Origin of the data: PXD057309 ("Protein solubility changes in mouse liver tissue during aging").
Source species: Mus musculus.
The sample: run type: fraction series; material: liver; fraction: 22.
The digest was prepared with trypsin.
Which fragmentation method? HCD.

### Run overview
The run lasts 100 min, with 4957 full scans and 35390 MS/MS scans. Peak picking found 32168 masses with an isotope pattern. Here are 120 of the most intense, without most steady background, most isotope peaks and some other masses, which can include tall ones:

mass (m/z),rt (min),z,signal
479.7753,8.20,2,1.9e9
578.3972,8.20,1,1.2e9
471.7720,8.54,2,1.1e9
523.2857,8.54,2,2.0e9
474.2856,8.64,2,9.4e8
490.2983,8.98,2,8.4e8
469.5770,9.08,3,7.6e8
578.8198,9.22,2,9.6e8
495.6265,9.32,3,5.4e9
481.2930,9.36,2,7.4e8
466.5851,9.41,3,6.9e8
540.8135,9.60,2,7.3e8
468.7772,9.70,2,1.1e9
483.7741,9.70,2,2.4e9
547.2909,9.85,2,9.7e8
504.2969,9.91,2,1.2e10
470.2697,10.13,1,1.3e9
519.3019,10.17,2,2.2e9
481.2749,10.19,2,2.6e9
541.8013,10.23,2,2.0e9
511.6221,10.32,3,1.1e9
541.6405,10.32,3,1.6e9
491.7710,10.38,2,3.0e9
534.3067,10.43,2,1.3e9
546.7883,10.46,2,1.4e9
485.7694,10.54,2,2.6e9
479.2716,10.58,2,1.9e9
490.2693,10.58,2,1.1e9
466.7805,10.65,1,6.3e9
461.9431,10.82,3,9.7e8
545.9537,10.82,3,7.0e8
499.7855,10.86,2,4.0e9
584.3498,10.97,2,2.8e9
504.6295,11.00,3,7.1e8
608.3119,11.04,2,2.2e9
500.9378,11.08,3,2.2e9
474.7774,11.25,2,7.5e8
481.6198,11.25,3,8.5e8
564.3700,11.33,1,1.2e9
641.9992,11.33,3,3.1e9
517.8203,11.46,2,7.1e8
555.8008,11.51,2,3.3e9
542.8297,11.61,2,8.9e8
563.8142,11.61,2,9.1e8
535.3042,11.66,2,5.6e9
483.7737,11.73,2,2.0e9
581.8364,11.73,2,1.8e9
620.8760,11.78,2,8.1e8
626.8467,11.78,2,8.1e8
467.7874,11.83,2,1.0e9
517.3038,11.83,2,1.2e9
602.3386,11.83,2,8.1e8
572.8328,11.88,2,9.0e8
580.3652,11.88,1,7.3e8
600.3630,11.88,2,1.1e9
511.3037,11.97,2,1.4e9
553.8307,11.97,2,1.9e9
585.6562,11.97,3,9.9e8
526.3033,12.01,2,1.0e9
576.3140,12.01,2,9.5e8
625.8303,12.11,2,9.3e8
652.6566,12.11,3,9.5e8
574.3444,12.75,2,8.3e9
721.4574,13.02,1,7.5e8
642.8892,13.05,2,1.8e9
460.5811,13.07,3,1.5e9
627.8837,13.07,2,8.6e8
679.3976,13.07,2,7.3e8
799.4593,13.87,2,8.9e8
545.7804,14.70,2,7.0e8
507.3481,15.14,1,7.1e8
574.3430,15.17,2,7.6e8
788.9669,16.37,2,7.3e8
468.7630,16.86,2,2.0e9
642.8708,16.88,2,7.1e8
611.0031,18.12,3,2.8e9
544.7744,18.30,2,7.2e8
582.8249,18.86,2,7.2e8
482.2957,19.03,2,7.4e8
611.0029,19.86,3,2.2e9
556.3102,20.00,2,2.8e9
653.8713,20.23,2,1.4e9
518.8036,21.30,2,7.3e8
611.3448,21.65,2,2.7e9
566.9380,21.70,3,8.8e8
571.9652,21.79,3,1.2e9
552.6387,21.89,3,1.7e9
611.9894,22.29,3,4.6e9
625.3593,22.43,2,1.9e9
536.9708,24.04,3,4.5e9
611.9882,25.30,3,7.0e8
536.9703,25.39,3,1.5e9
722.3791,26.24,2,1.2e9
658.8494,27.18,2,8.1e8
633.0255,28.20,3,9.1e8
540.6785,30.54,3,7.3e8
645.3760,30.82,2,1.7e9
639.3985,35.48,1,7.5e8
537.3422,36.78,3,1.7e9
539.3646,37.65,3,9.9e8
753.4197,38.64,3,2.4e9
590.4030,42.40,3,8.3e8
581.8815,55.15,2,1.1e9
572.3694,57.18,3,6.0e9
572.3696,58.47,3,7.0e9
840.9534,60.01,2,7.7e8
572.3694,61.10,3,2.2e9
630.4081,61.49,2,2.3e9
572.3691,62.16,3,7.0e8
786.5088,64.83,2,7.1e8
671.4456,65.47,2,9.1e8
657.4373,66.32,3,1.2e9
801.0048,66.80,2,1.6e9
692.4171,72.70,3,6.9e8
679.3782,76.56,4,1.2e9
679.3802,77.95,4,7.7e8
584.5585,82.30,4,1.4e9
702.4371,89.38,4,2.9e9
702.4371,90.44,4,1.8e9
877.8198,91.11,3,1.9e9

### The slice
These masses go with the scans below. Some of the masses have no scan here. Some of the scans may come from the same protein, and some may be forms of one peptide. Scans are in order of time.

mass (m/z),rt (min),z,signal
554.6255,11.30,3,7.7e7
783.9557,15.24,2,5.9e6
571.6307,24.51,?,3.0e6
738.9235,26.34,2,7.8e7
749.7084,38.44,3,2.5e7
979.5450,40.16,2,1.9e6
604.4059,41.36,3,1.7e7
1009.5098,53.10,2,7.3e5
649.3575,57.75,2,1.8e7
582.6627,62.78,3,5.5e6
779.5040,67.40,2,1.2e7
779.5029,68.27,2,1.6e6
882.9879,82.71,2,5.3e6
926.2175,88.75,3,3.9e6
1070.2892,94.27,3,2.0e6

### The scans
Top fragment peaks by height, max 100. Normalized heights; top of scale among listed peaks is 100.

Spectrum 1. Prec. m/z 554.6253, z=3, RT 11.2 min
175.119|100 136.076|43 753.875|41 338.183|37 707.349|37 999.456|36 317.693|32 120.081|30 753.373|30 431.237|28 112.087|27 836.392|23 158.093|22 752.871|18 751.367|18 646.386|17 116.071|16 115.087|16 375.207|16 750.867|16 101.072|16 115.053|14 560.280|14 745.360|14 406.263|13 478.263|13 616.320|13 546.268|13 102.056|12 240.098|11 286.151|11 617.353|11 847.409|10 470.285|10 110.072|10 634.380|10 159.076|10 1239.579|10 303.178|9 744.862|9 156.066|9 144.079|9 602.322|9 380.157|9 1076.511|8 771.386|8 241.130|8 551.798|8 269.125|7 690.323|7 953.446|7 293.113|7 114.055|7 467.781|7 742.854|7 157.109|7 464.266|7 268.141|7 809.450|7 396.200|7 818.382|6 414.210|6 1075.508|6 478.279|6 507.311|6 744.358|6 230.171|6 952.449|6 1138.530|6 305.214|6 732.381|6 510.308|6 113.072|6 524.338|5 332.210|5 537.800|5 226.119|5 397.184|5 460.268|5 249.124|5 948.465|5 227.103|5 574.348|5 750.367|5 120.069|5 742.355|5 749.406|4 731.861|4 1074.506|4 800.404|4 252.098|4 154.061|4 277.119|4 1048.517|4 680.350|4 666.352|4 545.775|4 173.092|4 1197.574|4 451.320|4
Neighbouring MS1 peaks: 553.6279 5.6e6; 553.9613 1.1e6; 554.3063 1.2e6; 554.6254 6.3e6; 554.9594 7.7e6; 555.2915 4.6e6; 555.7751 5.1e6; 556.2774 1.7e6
Assignment: [+304.2071]-TTRYEFEQQR [99%]
Ions assigned:
101.072 imm. Q
102.056 imm. E
112.087 imm. R-NH3
120.081 imm. F
136.076 imm. Y
157.109 y_1-H2O
158.093 y_1-NH3
175.119 y_1
249.124 internal-EF-CO
277.119 internal-EF
286.151 y_2-NH3
293.113 internal-YE
303.178 y_2
305.214 cleaved tag
332.210 b_3++
406.263 b_1
414.210 y_3-NH3
431.237 y_3
478.263 b_5++
507.311 b_2
551.798 b_6++
560.280 y_4
616.320 b_7++
646.386 b_3-NH3
680.350 b_8++
690.323 y_5-NH3
707.349 y_5
809.450 b_4-NH3
818.382 y_6-H2O
836.392 y_6
999.456 y_7
1138.530 y_8-NH3
1239.579 y_9-NH3

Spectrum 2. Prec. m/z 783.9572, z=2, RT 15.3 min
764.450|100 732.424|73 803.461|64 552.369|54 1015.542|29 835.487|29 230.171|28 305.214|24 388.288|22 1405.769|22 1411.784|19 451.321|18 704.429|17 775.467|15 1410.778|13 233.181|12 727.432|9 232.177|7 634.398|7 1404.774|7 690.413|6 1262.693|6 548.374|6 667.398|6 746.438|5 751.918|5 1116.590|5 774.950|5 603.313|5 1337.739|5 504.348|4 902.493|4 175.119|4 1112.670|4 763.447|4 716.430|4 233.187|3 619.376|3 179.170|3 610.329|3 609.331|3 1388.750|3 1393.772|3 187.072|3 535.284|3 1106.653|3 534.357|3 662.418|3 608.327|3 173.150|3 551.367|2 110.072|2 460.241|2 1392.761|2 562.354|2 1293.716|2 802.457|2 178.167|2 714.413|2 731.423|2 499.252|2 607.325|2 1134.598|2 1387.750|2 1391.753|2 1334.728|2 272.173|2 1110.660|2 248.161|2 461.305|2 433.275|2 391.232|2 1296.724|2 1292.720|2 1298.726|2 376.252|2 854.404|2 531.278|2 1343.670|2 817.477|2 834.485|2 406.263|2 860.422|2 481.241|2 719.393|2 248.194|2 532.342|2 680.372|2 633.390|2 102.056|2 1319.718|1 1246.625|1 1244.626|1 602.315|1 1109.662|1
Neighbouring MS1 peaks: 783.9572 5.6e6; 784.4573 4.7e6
Assignment: [+42.0106]-AGEK[+304.2071]APDTK[+304.2071] [99%]
Ions assigned:
102.056 imm. E
187.072 internal-GE
305.214 cleaved tag
451.321 y_1
504.348 internal-K[+304.2071]A
534.357 y_2-H2O
552.369 y_2
562.354 internal-EK[+304.2071]
619.376 internal-GEK[+304.2071]
633.390 internal-EK[+304.2071]A
634.398 y_6++
667.398 y_3
690.413 y_7-NH3++
704.429 a_4
714.413 b_4-H2O
716.430 internal-K[+304.2071]APD
727.432 y_8++
732.424 b_4
746.438 y_4-H2O
764.450 y_4
774.950 prec-H2O++
775.467 a_5
803.461 b_5
817.477 y_5-H2O
835.487 y_5
1015.542 b_7
1116.590 b_8

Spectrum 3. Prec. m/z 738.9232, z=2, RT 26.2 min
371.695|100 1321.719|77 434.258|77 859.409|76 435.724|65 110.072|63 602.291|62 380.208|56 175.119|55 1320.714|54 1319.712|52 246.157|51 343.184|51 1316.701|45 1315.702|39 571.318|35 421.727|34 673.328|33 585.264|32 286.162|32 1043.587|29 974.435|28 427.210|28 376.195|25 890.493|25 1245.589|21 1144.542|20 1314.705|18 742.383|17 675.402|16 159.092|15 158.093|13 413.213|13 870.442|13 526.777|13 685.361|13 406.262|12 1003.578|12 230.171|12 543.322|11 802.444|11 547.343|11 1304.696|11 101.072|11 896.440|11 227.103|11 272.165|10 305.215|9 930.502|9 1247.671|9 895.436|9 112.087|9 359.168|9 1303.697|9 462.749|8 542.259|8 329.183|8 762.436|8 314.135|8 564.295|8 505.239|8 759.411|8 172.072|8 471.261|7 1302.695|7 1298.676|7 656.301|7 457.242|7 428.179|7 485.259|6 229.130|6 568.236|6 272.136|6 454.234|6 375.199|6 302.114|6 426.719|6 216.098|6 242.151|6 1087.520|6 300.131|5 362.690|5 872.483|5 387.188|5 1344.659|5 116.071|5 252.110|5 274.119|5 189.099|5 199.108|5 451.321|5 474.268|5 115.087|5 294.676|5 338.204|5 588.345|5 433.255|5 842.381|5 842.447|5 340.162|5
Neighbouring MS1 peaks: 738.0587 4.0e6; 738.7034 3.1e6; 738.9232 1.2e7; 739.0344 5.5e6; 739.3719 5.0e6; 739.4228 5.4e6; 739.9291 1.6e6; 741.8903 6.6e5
Assignment: [+304.2071]-ELQSQIVEAR [99%]
Ions assigned:
101.072 imm. Q
112.087 imm. R-NH3
158.093 y_1-NH3
175.119 y_1
229.130 y_2-NH3
246.157 y_2
305.215 cleaved tag
375.199 y_3
406.262 a_1
434.258 b_1
457.242 y_4-NH3
474.268 y_4
547.343 b_2
675.402 b_3
762.436 b_4
802.444 y_7
872.483 b_5-H2O
890.493 b_5
930.502 y_8
1003.578 b_6
1043.587 y_9

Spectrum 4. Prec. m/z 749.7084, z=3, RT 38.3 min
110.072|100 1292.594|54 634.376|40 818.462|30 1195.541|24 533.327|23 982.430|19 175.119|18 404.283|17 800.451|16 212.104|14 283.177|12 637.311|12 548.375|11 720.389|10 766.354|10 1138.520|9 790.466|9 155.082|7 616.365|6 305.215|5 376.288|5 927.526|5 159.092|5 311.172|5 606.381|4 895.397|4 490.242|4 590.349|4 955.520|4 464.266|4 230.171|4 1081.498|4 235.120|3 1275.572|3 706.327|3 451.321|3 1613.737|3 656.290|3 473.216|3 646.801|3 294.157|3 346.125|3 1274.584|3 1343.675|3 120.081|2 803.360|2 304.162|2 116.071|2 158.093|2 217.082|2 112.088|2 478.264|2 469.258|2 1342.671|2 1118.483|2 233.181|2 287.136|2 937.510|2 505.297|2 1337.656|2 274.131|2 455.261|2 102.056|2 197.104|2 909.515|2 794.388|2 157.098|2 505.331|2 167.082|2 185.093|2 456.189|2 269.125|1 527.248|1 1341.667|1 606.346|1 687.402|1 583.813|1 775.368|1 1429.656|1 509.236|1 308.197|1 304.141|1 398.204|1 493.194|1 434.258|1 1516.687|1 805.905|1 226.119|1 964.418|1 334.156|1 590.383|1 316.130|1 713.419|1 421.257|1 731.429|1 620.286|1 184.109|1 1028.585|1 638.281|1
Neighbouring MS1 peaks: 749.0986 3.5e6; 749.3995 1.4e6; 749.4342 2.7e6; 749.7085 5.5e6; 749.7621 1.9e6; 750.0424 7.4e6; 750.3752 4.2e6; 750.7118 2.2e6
Assignment: [+304.2071]-VETPSHPGGVSEEFWER [99%]
Ions assigned:
102.056 imm. E
110.072 imm. H
112.088 imm. R-NH3
120.081 imm. F
155.082 internal-PG
157.098 internal-GV
158.093 y_1-NH3
159.092 imm. W
167.082 internal-PS-H2O
175.119 y_1
185.093 internal-PS
212.104 internal-PGG
217.082 internal-SE
235.120 internal-HP
287.136 y_2-NH3
304.162 y_2
305.215 cleaved tag
311.172 internal-PGGV
316.130 internal-WE
334.156 internal-FW
346.125 internal-SEE
376.288 a_1
398.204 internal-PGGVS
404.283 b_1
469.258 b_6-H2O++
473.216 y_3-NH3
478.264 b_6++
490.242 y_3
493.194 internal-SEEF
505.331 a_2
527.248 internal-PGGVSE
533.327 b_2
583.813 b_9++
606.381 a_3
616.365 b_3-H2O
620.286 y_4-NH3
634.376 b_3
637.311 y_4
646.801 y_11++
706.327 y_12-H2O++
713.419 b_4-H2O
731.429 b_4
766.354 y_5
790.466 a_5
800.451 b_5-H2O
805.905 b_13++
818.462 b_5
895.397 y_6
927.526 a_6
937.510 b_6-H2O
955.520 b_6
964.418 y_7-H2O
982.430 y_7
1081.498 y_8
1138.520 y_9
1195.541 y_10
1274.584 y_11-H2O
1275.572 y_11-NH3
1292.594 y_11
1429.656 y_12
1516.687 y_13
1613.737 y_14

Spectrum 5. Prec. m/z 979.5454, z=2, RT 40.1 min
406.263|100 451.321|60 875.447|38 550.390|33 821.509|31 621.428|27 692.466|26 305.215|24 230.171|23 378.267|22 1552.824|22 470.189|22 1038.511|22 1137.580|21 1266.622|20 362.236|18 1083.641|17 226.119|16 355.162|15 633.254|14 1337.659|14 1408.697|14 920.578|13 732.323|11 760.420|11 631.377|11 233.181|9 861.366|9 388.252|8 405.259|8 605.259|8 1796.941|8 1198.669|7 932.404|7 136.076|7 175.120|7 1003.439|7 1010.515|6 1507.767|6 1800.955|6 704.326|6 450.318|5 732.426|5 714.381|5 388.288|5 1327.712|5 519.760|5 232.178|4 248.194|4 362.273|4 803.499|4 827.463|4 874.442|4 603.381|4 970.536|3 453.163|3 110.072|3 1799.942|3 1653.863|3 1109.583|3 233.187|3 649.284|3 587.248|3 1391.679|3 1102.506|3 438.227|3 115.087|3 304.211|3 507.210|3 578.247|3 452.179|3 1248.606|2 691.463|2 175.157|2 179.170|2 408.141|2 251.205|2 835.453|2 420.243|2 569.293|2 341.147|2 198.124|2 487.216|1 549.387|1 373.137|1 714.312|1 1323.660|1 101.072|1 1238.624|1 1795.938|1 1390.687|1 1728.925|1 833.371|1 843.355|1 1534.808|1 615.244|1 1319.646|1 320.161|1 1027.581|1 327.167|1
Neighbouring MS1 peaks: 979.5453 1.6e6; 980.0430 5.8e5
Assignment: [+304.2071]-TPQEDYVEAAVK[+304.2071] [99%]
Ions assigned:
101.072 imm. Q
136.076 imm. Y
198.124 internal-PQ-CO
226.119 internal-PQ
305.215 cleaved tag
355.162 internal-PQE
373.137 internal-QED
378.267 a_1
406.263 b_1
408.141 internal-EDY
451.321 y_1
470.189 internal-PQED
507.210 internal-EDYV
550.390 y_2
603.381 a_3
621.428 y_3
631.377 b_3
633.254 internal-PQEDY
692.466 y_4
732.323 internal-PQEDYV
732.426 a_4
760.420 b_4
803.499 y_5-H2O
821.509 y_5
875.447 b_5
920.578 y_6
970.536 prec-H2O++
1010.515 a_6
1038.511 b_6
1083.641 y_7
1109.583 a_7
1137.580 b_7
1198.669 y_8
1238.624 a_8
1248.606 b_8-H2O
1266.622 b_8
1319.646 b_9-H2O
1327.712 y_9
1337.659 b_9
1390.687 b_10-H2O
1391.679 b_10-NH3
1408.697 b_10
1507.767 b_11
1534.808 y_11-H2O
1552.824 y_11

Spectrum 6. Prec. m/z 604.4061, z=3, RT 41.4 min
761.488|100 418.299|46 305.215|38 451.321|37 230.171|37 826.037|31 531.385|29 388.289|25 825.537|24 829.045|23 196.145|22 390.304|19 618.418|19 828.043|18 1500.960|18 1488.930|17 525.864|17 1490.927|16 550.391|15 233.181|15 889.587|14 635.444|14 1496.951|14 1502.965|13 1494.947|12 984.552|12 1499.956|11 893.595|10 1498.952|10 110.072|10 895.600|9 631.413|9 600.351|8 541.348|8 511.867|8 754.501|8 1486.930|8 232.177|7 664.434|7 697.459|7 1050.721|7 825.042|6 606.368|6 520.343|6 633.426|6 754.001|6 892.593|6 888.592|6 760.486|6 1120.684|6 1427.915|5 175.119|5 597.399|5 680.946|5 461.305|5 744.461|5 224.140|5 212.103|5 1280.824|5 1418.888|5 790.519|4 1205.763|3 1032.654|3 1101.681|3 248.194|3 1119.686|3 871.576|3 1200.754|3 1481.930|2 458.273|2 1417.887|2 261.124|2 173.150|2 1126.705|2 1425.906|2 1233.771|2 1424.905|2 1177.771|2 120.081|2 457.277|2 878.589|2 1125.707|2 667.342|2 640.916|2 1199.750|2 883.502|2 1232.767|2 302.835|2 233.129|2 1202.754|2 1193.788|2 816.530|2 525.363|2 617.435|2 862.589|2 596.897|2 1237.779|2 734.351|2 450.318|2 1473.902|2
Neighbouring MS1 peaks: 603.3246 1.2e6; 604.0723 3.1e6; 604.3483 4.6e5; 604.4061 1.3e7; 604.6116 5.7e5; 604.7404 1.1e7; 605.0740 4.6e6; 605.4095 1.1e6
Assignment: [+304.2071]-LLSK[+304.2071]PNVK[+304.2071] [99%]
Ions assigned:
305.215 cleaved tag
390.304 a_1
418.299 b_1
451.321 y_1
525.864 b_4++
531.385 b_2
550.391 y_2
597.399 y_5++
618.418 b_3
631.413 b_6++
633.426 internal-LSK[+304.2071]
640.916 y_6++
664.434 y_3
680.946 b_7++
697.459 y_7++
744.461 y_4-NH3
761.488 y_4
1050.721 b_4
1193.788 y_5
1280.824 y_6

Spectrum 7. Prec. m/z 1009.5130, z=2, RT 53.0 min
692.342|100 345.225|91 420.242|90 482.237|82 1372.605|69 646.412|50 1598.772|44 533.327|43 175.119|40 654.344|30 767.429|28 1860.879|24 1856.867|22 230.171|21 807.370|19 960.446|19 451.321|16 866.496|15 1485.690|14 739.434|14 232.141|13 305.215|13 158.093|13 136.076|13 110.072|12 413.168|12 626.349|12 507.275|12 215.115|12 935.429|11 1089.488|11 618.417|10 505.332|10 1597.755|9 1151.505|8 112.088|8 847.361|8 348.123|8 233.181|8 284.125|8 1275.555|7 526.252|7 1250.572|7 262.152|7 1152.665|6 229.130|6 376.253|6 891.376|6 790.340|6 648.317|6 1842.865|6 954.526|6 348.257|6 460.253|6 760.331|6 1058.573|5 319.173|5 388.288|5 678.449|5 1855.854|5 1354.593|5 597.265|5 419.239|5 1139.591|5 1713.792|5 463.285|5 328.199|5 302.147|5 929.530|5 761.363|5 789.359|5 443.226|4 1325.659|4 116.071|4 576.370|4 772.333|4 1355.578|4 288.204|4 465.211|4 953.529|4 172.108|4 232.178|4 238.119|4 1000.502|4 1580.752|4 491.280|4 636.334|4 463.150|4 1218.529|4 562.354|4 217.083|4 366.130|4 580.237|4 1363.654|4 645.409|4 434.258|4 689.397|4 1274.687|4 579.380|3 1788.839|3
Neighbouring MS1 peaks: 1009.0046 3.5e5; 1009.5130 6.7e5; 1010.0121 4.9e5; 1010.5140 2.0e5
Assignment: [+304.2071]-DILPGEELSYDYSGR [99%]
Ions assigned:
112.088 imm. R-NH3
136.076 imm. Y
158.093 y_1-NH3
175.119 y_1
215.115 y_2-NH3
232.141 y_2
284.125 internal-PGE
302.147 y_3-NH3
305.215 cleaved tag
319.173 y_3
348.123 internal-SYD-H2O
366.130 internal-SYD
413.168 internal-PGEE
420.242 b_1
465.211 y_4-NH3
482.237 y_4
505.332 a_2
526.252 internal-PGEEL
533.327 b_2
580.237 y_5-NH3
597.265 y_5
618.417 a_3
646.412 b_3
760.331 y_6
847.361 y_7
929.530 b_6
960.446 y_8
1000.502 prec-H2O++
1058.573 b_7
1089.488 y_9
1218.529 y_10
1275.555 y_11
1354.593 y_12-H2O
1355.578 y_12-NH3
1372.605 y_12
1485.690 y_13
1580.752 y_14-H2O
1598.772 y_14
Another precursor seems to contribute: [+304.2071]-ASIYQSVVINTSK[+304.2071] [z=2] - y_1 451.321, b_2 463.285, b_3 576.370, b_4 739.434, b_6 954.526, b_8 1152.665

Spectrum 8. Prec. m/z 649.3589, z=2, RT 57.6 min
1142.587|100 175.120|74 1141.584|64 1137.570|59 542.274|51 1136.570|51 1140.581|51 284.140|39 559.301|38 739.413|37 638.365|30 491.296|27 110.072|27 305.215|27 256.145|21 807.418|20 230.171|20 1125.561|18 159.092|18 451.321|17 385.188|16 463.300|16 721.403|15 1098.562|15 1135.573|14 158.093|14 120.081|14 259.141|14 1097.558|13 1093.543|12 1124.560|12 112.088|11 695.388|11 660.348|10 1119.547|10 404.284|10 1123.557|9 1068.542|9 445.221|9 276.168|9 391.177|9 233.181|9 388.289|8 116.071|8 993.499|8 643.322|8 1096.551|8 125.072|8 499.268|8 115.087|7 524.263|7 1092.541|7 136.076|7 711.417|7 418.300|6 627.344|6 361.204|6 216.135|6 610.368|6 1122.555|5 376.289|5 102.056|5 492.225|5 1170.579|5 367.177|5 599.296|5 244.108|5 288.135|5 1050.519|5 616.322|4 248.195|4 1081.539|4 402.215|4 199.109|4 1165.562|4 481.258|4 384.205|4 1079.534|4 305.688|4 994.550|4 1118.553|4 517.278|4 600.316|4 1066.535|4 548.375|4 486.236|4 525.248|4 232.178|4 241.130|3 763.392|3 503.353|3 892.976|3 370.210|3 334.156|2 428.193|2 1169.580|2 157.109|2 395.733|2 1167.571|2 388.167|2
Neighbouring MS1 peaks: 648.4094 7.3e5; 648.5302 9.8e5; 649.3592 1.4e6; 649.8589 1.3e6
Assignment: [+304.2071]-WFTPWTR [98%]
Ions assigned:
112.088 imm. R-NH3
120.081 imm. F
157.109 y_1-H2O
158.093 y_1-NH3
159.092 imm. W
175.120 y_1
259.141 y_2-NH3
276.168 y_2
305.215 cleaved tag
367.177 internal-TPW-H2O
385.188 internal-TPW
445.221 y_3-NH3
463.300 a_1
486.236 internal-TPWT
491.296 b_1
542.274 y_4-NH3
559.301 y_4
610.368 a_2
638.365 b_2
643.322 y_5-NH3
660.348 y_5
711.417 a_3
721.403 b_3-H2O
739.413 b_3
807.418 y_6

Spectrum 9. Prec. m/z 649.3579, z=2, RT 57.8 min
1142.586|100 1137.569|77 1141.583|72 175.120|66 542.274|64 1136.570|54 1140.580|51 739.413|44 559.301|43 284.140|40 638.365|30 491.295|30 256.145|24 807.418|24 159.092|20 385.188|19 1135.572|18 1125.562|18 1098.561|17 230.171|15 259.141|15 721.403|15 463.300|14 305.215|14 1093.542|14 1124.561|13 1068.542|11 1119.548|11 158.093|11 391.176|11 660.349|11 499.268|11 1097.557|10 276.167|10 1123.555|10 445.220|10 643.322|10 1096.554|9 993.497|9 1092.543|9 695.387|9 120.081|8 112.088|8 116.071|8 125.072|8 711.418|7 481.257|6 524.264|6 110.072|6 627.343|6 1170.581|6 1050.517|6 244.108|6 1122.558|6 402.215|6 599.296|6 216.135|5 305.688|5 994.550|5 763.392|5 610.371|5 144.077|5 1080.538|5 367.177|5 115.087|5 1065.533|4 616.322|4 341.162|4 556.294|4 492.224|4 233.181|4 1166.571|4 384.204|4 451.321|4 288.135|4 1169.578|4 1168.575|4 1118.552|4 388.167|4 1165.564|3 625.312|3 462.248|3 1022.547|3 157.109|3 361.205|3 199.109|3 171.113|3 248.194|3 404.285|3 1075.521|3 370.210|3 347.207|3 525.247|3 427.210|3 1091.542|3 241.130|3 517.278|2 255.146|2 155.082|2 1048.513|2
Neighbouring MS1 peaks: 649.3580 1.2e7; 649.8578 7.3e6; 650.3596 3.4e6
The same precursor as scan 8 and at about the same time. Recurring here: that scan's b_1, b_2, b_3, y_1, y_2, y_4, y_5 and y_6.
Assignment: [+304.2071]-WFTPWTR [99%]
Ions assigned:
112.088 imm. R-NH3
120.081 imm. F
157.109 y_1-H2O
158.093 y_1-NH3
159.092 imm. W
175.120 y_1
259.141 y_2-NH3
276.167 y_2
305.215 cleaved tag
367.177 internal-TPW-H2O
385.188 internal-TPW
445.220 y_3-NH3
462.248 y_3
463.300 a_1
491.295 b_1
542.274 y_4-NH3
559.301 y_4
610.371 a_2
638.365 b_2
643.322 y_5-NH3
660.349 y_5
711.418 a_3
721.403 b_3-H2O
739.413 b_3
807.418 y_6
994.550 a_5
1022.547 b_5

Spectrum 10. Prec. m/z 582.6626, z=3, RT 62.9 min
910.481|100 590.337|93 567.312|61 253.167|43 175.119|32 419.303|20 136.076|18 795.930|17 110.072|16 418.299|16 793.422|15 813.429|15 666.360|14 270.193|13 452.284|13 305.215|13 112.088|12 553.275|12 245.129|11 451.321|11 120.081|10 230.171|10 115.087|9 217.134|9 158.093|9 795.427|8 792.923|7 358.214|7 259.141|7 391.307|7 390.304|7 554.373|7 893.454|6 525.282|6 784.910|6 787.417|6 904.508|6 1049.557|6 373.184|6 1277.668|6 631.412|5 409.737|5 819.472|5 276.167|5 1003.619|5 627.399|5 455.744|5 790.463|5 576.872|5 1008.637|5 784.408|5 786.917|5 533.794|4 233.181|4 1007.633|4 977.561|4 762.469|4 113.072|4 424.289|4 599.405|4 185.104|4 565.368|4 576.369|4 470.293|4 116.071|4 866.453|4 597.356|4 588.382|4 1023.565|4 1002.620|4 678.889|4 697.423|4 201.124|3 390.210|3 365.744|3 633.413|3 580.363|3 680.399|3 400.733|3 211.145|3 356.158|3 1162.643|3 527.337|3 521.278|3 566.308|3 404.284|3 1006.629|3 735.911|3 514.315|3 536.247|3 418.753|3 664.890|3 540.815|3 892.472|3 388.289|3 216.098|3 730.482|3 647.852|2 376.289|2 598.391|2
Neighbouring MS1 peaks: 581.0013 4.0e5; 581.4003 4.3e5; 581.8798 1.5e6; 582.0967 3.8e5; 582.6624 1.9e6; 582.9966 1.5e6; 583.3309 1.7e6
Assignment: [+304.2071]-FDLRPFLYNTR [99%]
Ions assigned:
112.088 imm. R-NH3
120.081 imm. F
136.076 imm. Y
158.093 y_1-NH3
175.119 y_1
216.098 internal-NT
217.134 internal-PF-CO
245.129 internal-PF
259.141 y_2-NH3
270.193 internal-LR
276.167 y_2
305.215 cleaved tag
358.214 internal-PFL
373.184 y_3-NH3
390.210 y_3
418.753 b_4++
424.289 a_1
452.284 b_1
455.744 y_7++
514.315 internal-LRPF
521.278 internal-PFLY
525.282 y_8-NH3++
533.794 y_8++
536.247 y_4-NH3
540.815 b_6++
553.275 y_4
567.312 b_2
590.337 y_9++
597.356 b_7++
647.852 y_10++
666.360 y_5
678.889 b_8++
680.399 b_3
735.911 b_9++
813.429 y_6
819.472 b_4-NH3
892.472 y_7-H2O
893.454 y_7-NH3
910.481 y_7
1049.557 y_8-NH3
1162.643 y_9-NH3
1277.668 y_10-NH3

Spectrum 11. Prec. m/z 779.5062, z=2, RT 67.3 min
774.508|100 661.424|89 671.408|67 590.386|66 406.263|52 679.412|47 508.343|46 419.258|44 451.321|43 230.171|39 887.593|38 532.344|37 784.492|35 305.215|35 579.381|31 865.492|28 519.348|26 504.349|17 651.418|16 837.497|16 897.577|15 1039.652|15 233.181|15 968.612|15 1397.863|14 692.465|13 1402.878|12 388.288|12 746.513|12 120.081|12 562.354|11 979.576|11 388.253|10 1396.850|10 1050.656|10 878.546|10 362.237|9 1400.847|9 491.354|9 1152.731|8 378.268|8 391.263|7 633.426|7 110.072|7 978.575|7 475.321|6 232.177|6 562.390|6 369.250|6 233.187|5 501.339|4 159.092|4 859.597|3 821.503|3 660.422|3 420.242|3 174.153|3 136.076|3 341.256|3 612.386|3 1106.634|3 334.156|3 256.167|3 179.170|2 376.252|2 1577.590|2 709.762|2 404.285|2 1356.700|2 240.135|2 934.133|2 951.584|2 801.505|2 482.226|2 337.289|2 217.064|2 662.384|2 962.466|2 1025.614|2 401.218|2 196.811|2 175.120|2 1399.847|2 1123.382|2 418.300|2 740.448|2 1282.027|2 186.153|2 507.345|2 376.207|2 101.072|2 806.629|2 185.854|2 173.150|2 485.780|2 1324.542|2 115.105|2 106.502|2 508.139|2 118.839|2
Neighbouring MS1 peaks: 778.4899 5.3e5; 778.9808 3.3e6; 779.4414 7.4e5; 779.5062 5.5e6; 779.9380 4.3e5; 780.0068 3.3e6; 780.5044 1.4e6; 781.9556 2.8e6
Assignment: [+304.2071]-TIAALIYGK[+304.2071] [90%]
Ions assigned:
136.076 imm. Y
256.167 internal-IAA
305.215 cleaved tag
369.250 internal-IAAL
378.268 a_1
406.263 b_1
451.321 y_1
491.354 a_2
501.339 b_2-H2O
508.343 y_2
519.348 b_2
562.390 a_3
590.386 b_3
633.426 a_4
661.424 b_4
671.408 y_3
746.513 a_5
774.508 b_5
784.492 y_4
859.597 a_6
887.593 b_6
897.577 y_5
951.584 y_6-NH3
968.612 y_6
1039.652 y_7
1050.656 b_7
1152.731 y_8
Another precursor seems to contribute: [+304.2071]-NLFWIQK[+304.2071] [z=2] - b_2 532.344, y_2 579.381, b_3 679.412, y_3 692.465, b_4 865.492, y_4 878.546, b_5 978.575, y_5 1025.614, b_6 1106.634

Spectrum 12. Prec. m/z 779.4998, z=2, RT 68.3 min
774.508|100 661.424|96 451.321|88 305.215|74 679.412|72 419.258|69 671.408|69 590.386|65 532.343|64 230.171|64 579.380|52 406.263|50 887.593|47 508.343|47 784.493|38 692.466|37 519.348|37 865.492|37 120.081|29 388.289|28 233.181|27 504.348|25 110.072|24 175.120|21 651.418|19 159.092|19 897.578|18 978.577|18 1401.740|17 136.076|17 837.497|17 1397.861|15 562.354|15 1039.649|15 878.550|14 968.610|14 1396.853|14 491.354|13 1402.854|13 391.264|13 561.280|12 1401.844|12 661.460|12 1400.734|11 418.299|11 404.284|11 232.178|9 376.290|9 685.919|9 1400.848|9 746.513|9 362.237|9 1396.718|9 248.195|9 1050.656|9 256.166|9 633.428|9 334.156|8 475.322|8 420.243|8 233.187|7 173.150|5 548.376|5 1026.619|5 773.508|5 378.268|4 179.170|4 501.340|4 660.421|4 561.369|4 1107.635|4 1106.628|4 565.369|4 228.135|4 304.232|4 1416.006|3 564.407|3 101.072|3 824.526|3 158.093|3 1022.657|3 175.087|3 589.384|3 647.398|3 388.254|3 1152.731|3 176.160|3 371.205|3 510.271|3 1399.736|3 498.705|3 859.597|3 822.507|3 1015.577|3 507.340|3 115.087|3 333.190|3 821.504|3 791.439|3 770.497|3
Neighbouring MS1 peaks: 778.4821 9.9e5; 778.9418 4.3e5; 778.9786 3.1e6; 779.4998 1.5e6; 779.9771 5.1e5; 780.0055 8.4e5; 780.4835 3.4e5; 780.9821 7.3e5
The same precursor as scan 11. Shared peaks include that scan's y_1, y_2, y_3, y_4, y_5, y_6, y_7 and y_8.
Assignment: [+304.2071]-TIAALIYGK[+304.2071] [99%]
Ions assigned:
136.076 imm. Y
256.166 internal-IAA
305.215 cleaved tag
378.268 a_1
406.263 b_1
451.321 y_1
491.354 a_2
501.340 b_2-H2O
508.343 y_2
519.348 b_2
590.386 b_3
633.428 a_4
661.424 b_4
671.408 y_3
746.513 a_5
770.497 prec-H2O++
774.508 b_5
784.493 y_4
859.597 a_6
887.593 b_6
897.578 y_5
968.610 y_6
1022.657 a_7
1039.649 y_7
1050.656 b_7
1152.731 y_8
Another precursor seems to contribute: [+304.2071]-NLFWIQK[+304.2071] [z=2] - b_2 532.343, y_2 579.380, b_3 679.412, y_3 692.466, b_4 865.492, y_4 878.550, b_5 978.577

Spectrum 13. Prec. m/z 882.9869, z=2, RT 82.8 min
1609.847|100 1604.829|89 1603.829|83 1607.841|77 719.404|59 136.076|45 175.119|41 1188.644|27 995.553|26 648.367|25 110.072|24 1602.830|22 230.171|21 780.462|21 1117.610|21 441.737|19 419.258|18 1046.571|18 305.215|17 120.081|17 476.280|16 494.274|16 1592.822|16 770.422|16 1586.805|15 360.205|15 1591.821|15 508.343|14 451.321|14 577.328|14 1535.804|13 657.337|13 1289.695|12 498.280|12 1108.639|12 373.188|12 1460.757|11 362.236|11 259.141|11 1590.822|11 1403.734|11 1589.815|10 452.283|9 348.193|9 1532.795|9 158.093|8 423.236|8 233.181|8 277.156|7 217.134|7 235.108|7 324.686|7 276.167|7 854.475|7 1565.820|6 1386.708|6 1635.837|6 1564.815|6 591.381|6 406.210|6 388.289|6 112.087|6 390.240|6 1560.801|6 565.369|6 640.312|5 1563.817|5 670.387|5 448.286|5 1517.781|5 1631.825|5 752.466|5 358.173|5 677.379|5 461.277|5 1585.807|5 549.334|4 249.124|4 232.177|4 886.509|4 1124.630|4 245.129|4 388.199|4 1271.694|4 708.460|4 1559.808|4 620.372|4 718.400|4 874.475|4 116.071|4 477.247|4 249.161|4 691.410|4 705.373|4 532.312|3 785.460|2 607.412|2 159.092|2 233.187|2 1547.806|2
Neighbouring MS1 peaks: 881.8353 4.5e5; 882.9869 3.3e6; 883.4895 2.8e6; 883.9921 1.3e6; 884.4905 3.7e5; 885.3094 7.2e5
Assignment: [+304.2071]-GNTAAYLLYAFTR [99%]
Ions assigned:
112.087 imm. R-NH3
120.081 imm. F
136.076 imm. Y
158.093 y_1-NH3
175.119 y_1
259.141 y_2-NH3
276.167 y_2
305.215 cleaved tag
348.193 internal-AYL
358.173 internal-NTAA
362.236 b_1
390.240 internal-YLL
406.210 y_3-NH3
423.236 y_3
448.286 a_2
461.277 internal-AYLL
476.280 b_2
477.247 y_4-NH3
494.274 y_4
549.334 a_3
577.328 b_3
620.372 a_4
640.312 y_5-NH3
648.367 b_4
657.337 y_5
691.410 a_5
719.404 b_5
770.422 y_6
874.475 prec-NH3++
995.553 b_7
1046.571 y_8
1108.639 b_8
1117.610 y_9
1188.644 y_10
1271.694 b_9
1289.695 y_11
1386.708 y_12-NH3
1403.734 y_12

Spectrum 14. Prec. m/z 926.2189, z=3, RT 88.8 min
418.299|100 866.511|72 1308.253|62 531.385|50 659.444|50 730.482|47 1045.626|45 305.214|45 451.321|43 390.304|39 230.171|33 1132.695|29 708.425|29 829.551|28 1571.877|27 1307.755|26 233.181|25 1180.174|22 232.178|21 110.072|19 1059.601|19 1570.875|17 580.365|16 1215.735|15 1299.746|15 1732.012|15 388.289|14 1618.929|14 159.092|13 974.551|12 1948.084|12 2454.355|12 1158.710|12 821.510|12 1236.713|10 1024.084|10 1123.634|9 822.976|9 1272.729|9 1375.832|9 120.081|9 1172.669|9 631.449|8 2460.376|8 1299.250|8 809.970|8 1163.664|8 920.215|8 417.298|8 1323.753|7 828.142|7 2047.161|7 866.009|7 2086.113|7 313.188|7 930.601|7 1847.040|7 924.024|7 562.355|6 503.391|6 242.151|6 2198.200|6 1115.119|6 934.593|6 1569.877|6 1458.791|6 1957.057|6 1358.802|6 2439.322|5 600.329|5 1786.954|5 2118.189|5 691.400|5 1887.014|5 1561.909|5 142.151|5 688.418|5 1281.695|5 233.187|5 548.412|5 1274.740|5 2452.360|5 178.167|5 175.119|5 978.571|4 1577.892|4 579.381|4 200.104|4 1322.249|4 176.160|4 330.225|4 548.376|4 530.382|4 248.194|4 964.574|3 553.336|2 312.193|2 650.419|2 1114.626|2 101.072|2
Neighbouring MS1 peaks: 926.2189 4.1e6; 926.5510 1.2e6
Assignment: [+304.2071]-LLQAVTDLGWSRPTLIQEK[+304.2071] [99%]
Ions assigned:
101.072 imm. Q
159.092 imm. W
200.104 internal-QA
242.151 internal-LQ
305.214 cleaved tag
312.193 internal-PTL
313.188 internal-LQA
390.304 a_1
418.299 b_1
451.321 y_1
503.391 a_2
531.385 b_2
553.336 internal-PTLIQ
562.355 y_2-H2O
580.365 y_2
631.449 a_3
659.444 b_3
688.418 y_9++
691.400 y_3-NH3
708.425 y_3
730.482 b_4
809.970 y_11++
821.510 y_4
822.976 b_12++
829.551 b_5
866.511 y_12++
920.215 prec-H2O+++
924.024 y_13++
930.601 b_6
934.593 y_5
974.551 y_14++
978.571 b_15++
1024.084 y_15++
1045.626 b_7
1059.601 y_16++
1114.626 y_17-H2O++
1115.119 y_17-NH3++
1123.634 y_17++
1132.695 y_7
1158.710 b_8
1163.664 b_18++
1180.174 y_18++
1215.735 b_9
1358.802 y_9-NH3
1375.832 y_9
1561.909 y_10
1618.929 y_11
1732.012 y_12
1847.040 y_13
1948.084 y_14
2047.161 y_15
2118.189 y_16

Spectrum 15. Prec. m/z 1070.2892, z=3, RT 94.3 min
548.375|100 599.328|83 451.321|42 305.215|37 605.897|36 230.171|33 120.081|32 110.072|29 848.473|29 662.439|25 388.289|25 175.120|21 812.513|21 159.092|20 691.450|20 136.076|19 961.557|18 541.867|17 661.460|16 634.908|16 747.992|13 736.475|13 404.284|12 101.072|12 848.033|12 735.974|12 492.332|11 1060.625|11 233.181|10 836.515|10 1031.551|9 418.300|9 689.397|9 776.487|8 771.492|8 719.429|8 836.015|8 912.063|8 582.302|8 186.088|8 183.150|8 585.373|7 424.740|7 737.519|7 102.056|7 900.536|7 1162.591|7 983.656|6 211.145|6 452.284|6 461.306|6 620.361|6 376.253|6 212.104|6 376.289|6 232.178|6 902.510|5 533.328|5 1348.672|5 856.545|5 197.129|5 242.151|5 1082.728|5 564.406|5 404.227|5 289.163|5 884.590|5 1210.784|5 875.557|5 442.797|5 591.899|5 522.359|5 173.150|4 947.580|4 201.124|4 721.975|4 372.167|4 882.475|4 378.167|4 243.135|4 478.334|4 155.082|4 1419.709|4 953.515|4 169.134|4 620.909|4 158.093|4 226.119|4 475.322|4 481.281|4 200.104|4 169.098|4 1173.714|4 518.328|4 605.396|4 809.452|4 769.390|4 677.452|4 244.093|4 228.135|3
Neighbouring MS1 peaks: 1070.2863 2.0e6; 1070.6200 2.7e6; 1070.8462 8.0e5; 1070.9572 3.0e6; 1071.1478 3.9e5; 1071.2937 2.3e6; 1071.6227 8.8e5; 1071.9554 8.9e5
Assignment: [+304.2071]-K[+304.2071]FVVQLFAEEWGQYVDLPK[+304.2071] [99%]
Ions assigned:
101.072 imm. Q
102.056 imm. E
120.081 imm. F
136.076 imm. Y
159.092 imm. W
305.215 cleaved tag
372.167 internal-WGQ
378.167 internal-YVD
442.797 b_2++
451.321 y_1
492.332 b_3++
541.867 b_4++
548.375 y_2
605.897 b_5++
661.460 y_3
662.439 b_6++
735.974 b_7++
736.475 b_7++ isotope
737.519 b_1
771.492 b_8++
776.487 y_4
836.015 b_9++
836.515 b_9++ isotope
875.557 y_5
884.590 b_2
900.536 b_10++
983.656 b_3
1082.728 b_4
1210.784 b_5

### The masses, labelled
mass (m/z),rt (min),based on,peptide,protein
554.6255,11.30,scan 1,[+304.2071]-TTRYEFEQQR,Nadk2
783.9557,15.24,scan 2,[+42.0106]-AGEK[+304.2071]APDTK[+304.2071],Rpl6
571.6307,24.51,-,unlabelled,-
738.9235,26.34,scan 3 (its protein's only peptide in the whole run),[+304.2071]-ELQSQIVEAR,Dpm3 (rests on one peptide)
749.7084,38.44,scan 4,[+304.2071]-VETPSHPGGVSEEFWER,Dhx38
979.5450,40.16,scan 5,[+304.2071]-TPQEDYVEAAVK[+304.2071],Dhx38
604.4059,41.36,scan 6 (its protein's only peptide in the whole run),[+304.2071]-LLSK[+304.2071]PNVK[+304.2071],Mpp7 (rests on one peptide)
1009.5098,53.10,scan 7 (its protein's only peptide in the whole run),[+304.2071]-DILPGEELSYDYSGR,Setmar (rests on one peptide)
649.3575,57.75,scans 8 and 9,[+304.2071]-WFTPWTR,Nadsyn1
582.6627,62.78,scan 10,[+304.2071]-FDLRPFLYNTR,Nadsyn1
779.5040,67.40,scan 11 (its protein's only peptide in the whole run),[+304.2071]-TIAALIYGK[+304.2071],Dnajc10 (rests on one peptide)
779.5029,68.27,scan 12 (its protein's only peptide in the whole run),[+304.2071]-TIAALIYGK[+304.2071],Dnajc10 (rests on one peptide)
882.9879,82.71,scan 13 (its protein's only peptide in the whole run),[+304.2071]-GNTAAYLLYAFTR,Rars1 (rests on one peptide)
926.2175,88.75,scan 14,[+304.2071]-LLQAVTDLGWSRPTLIQEK[+304.2071],Ddx56
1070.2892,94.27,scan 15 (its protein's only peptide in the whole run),[+304.2071]-K[+304.2071]FVVQLFAEEWGQYVDLPK[+304.2071],Isoc1 (rests on one peptide)

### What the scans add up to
- Scans 4 and 5: 2 peptides of Pre-mRNA-splicing factor ATP-dependent RNA helicase PRP16 (Dhx38, Q80X98). These scans cover residues 115-131 and 719-730 of its 1228 residues.
- Scans 8, 9 and 10: 2 peptides of Glutamine-dependent NAD(+) synthetase (Nadsyn1, Q711T7). These scans cover residues 128-134 and 669-679 of its 725 residues.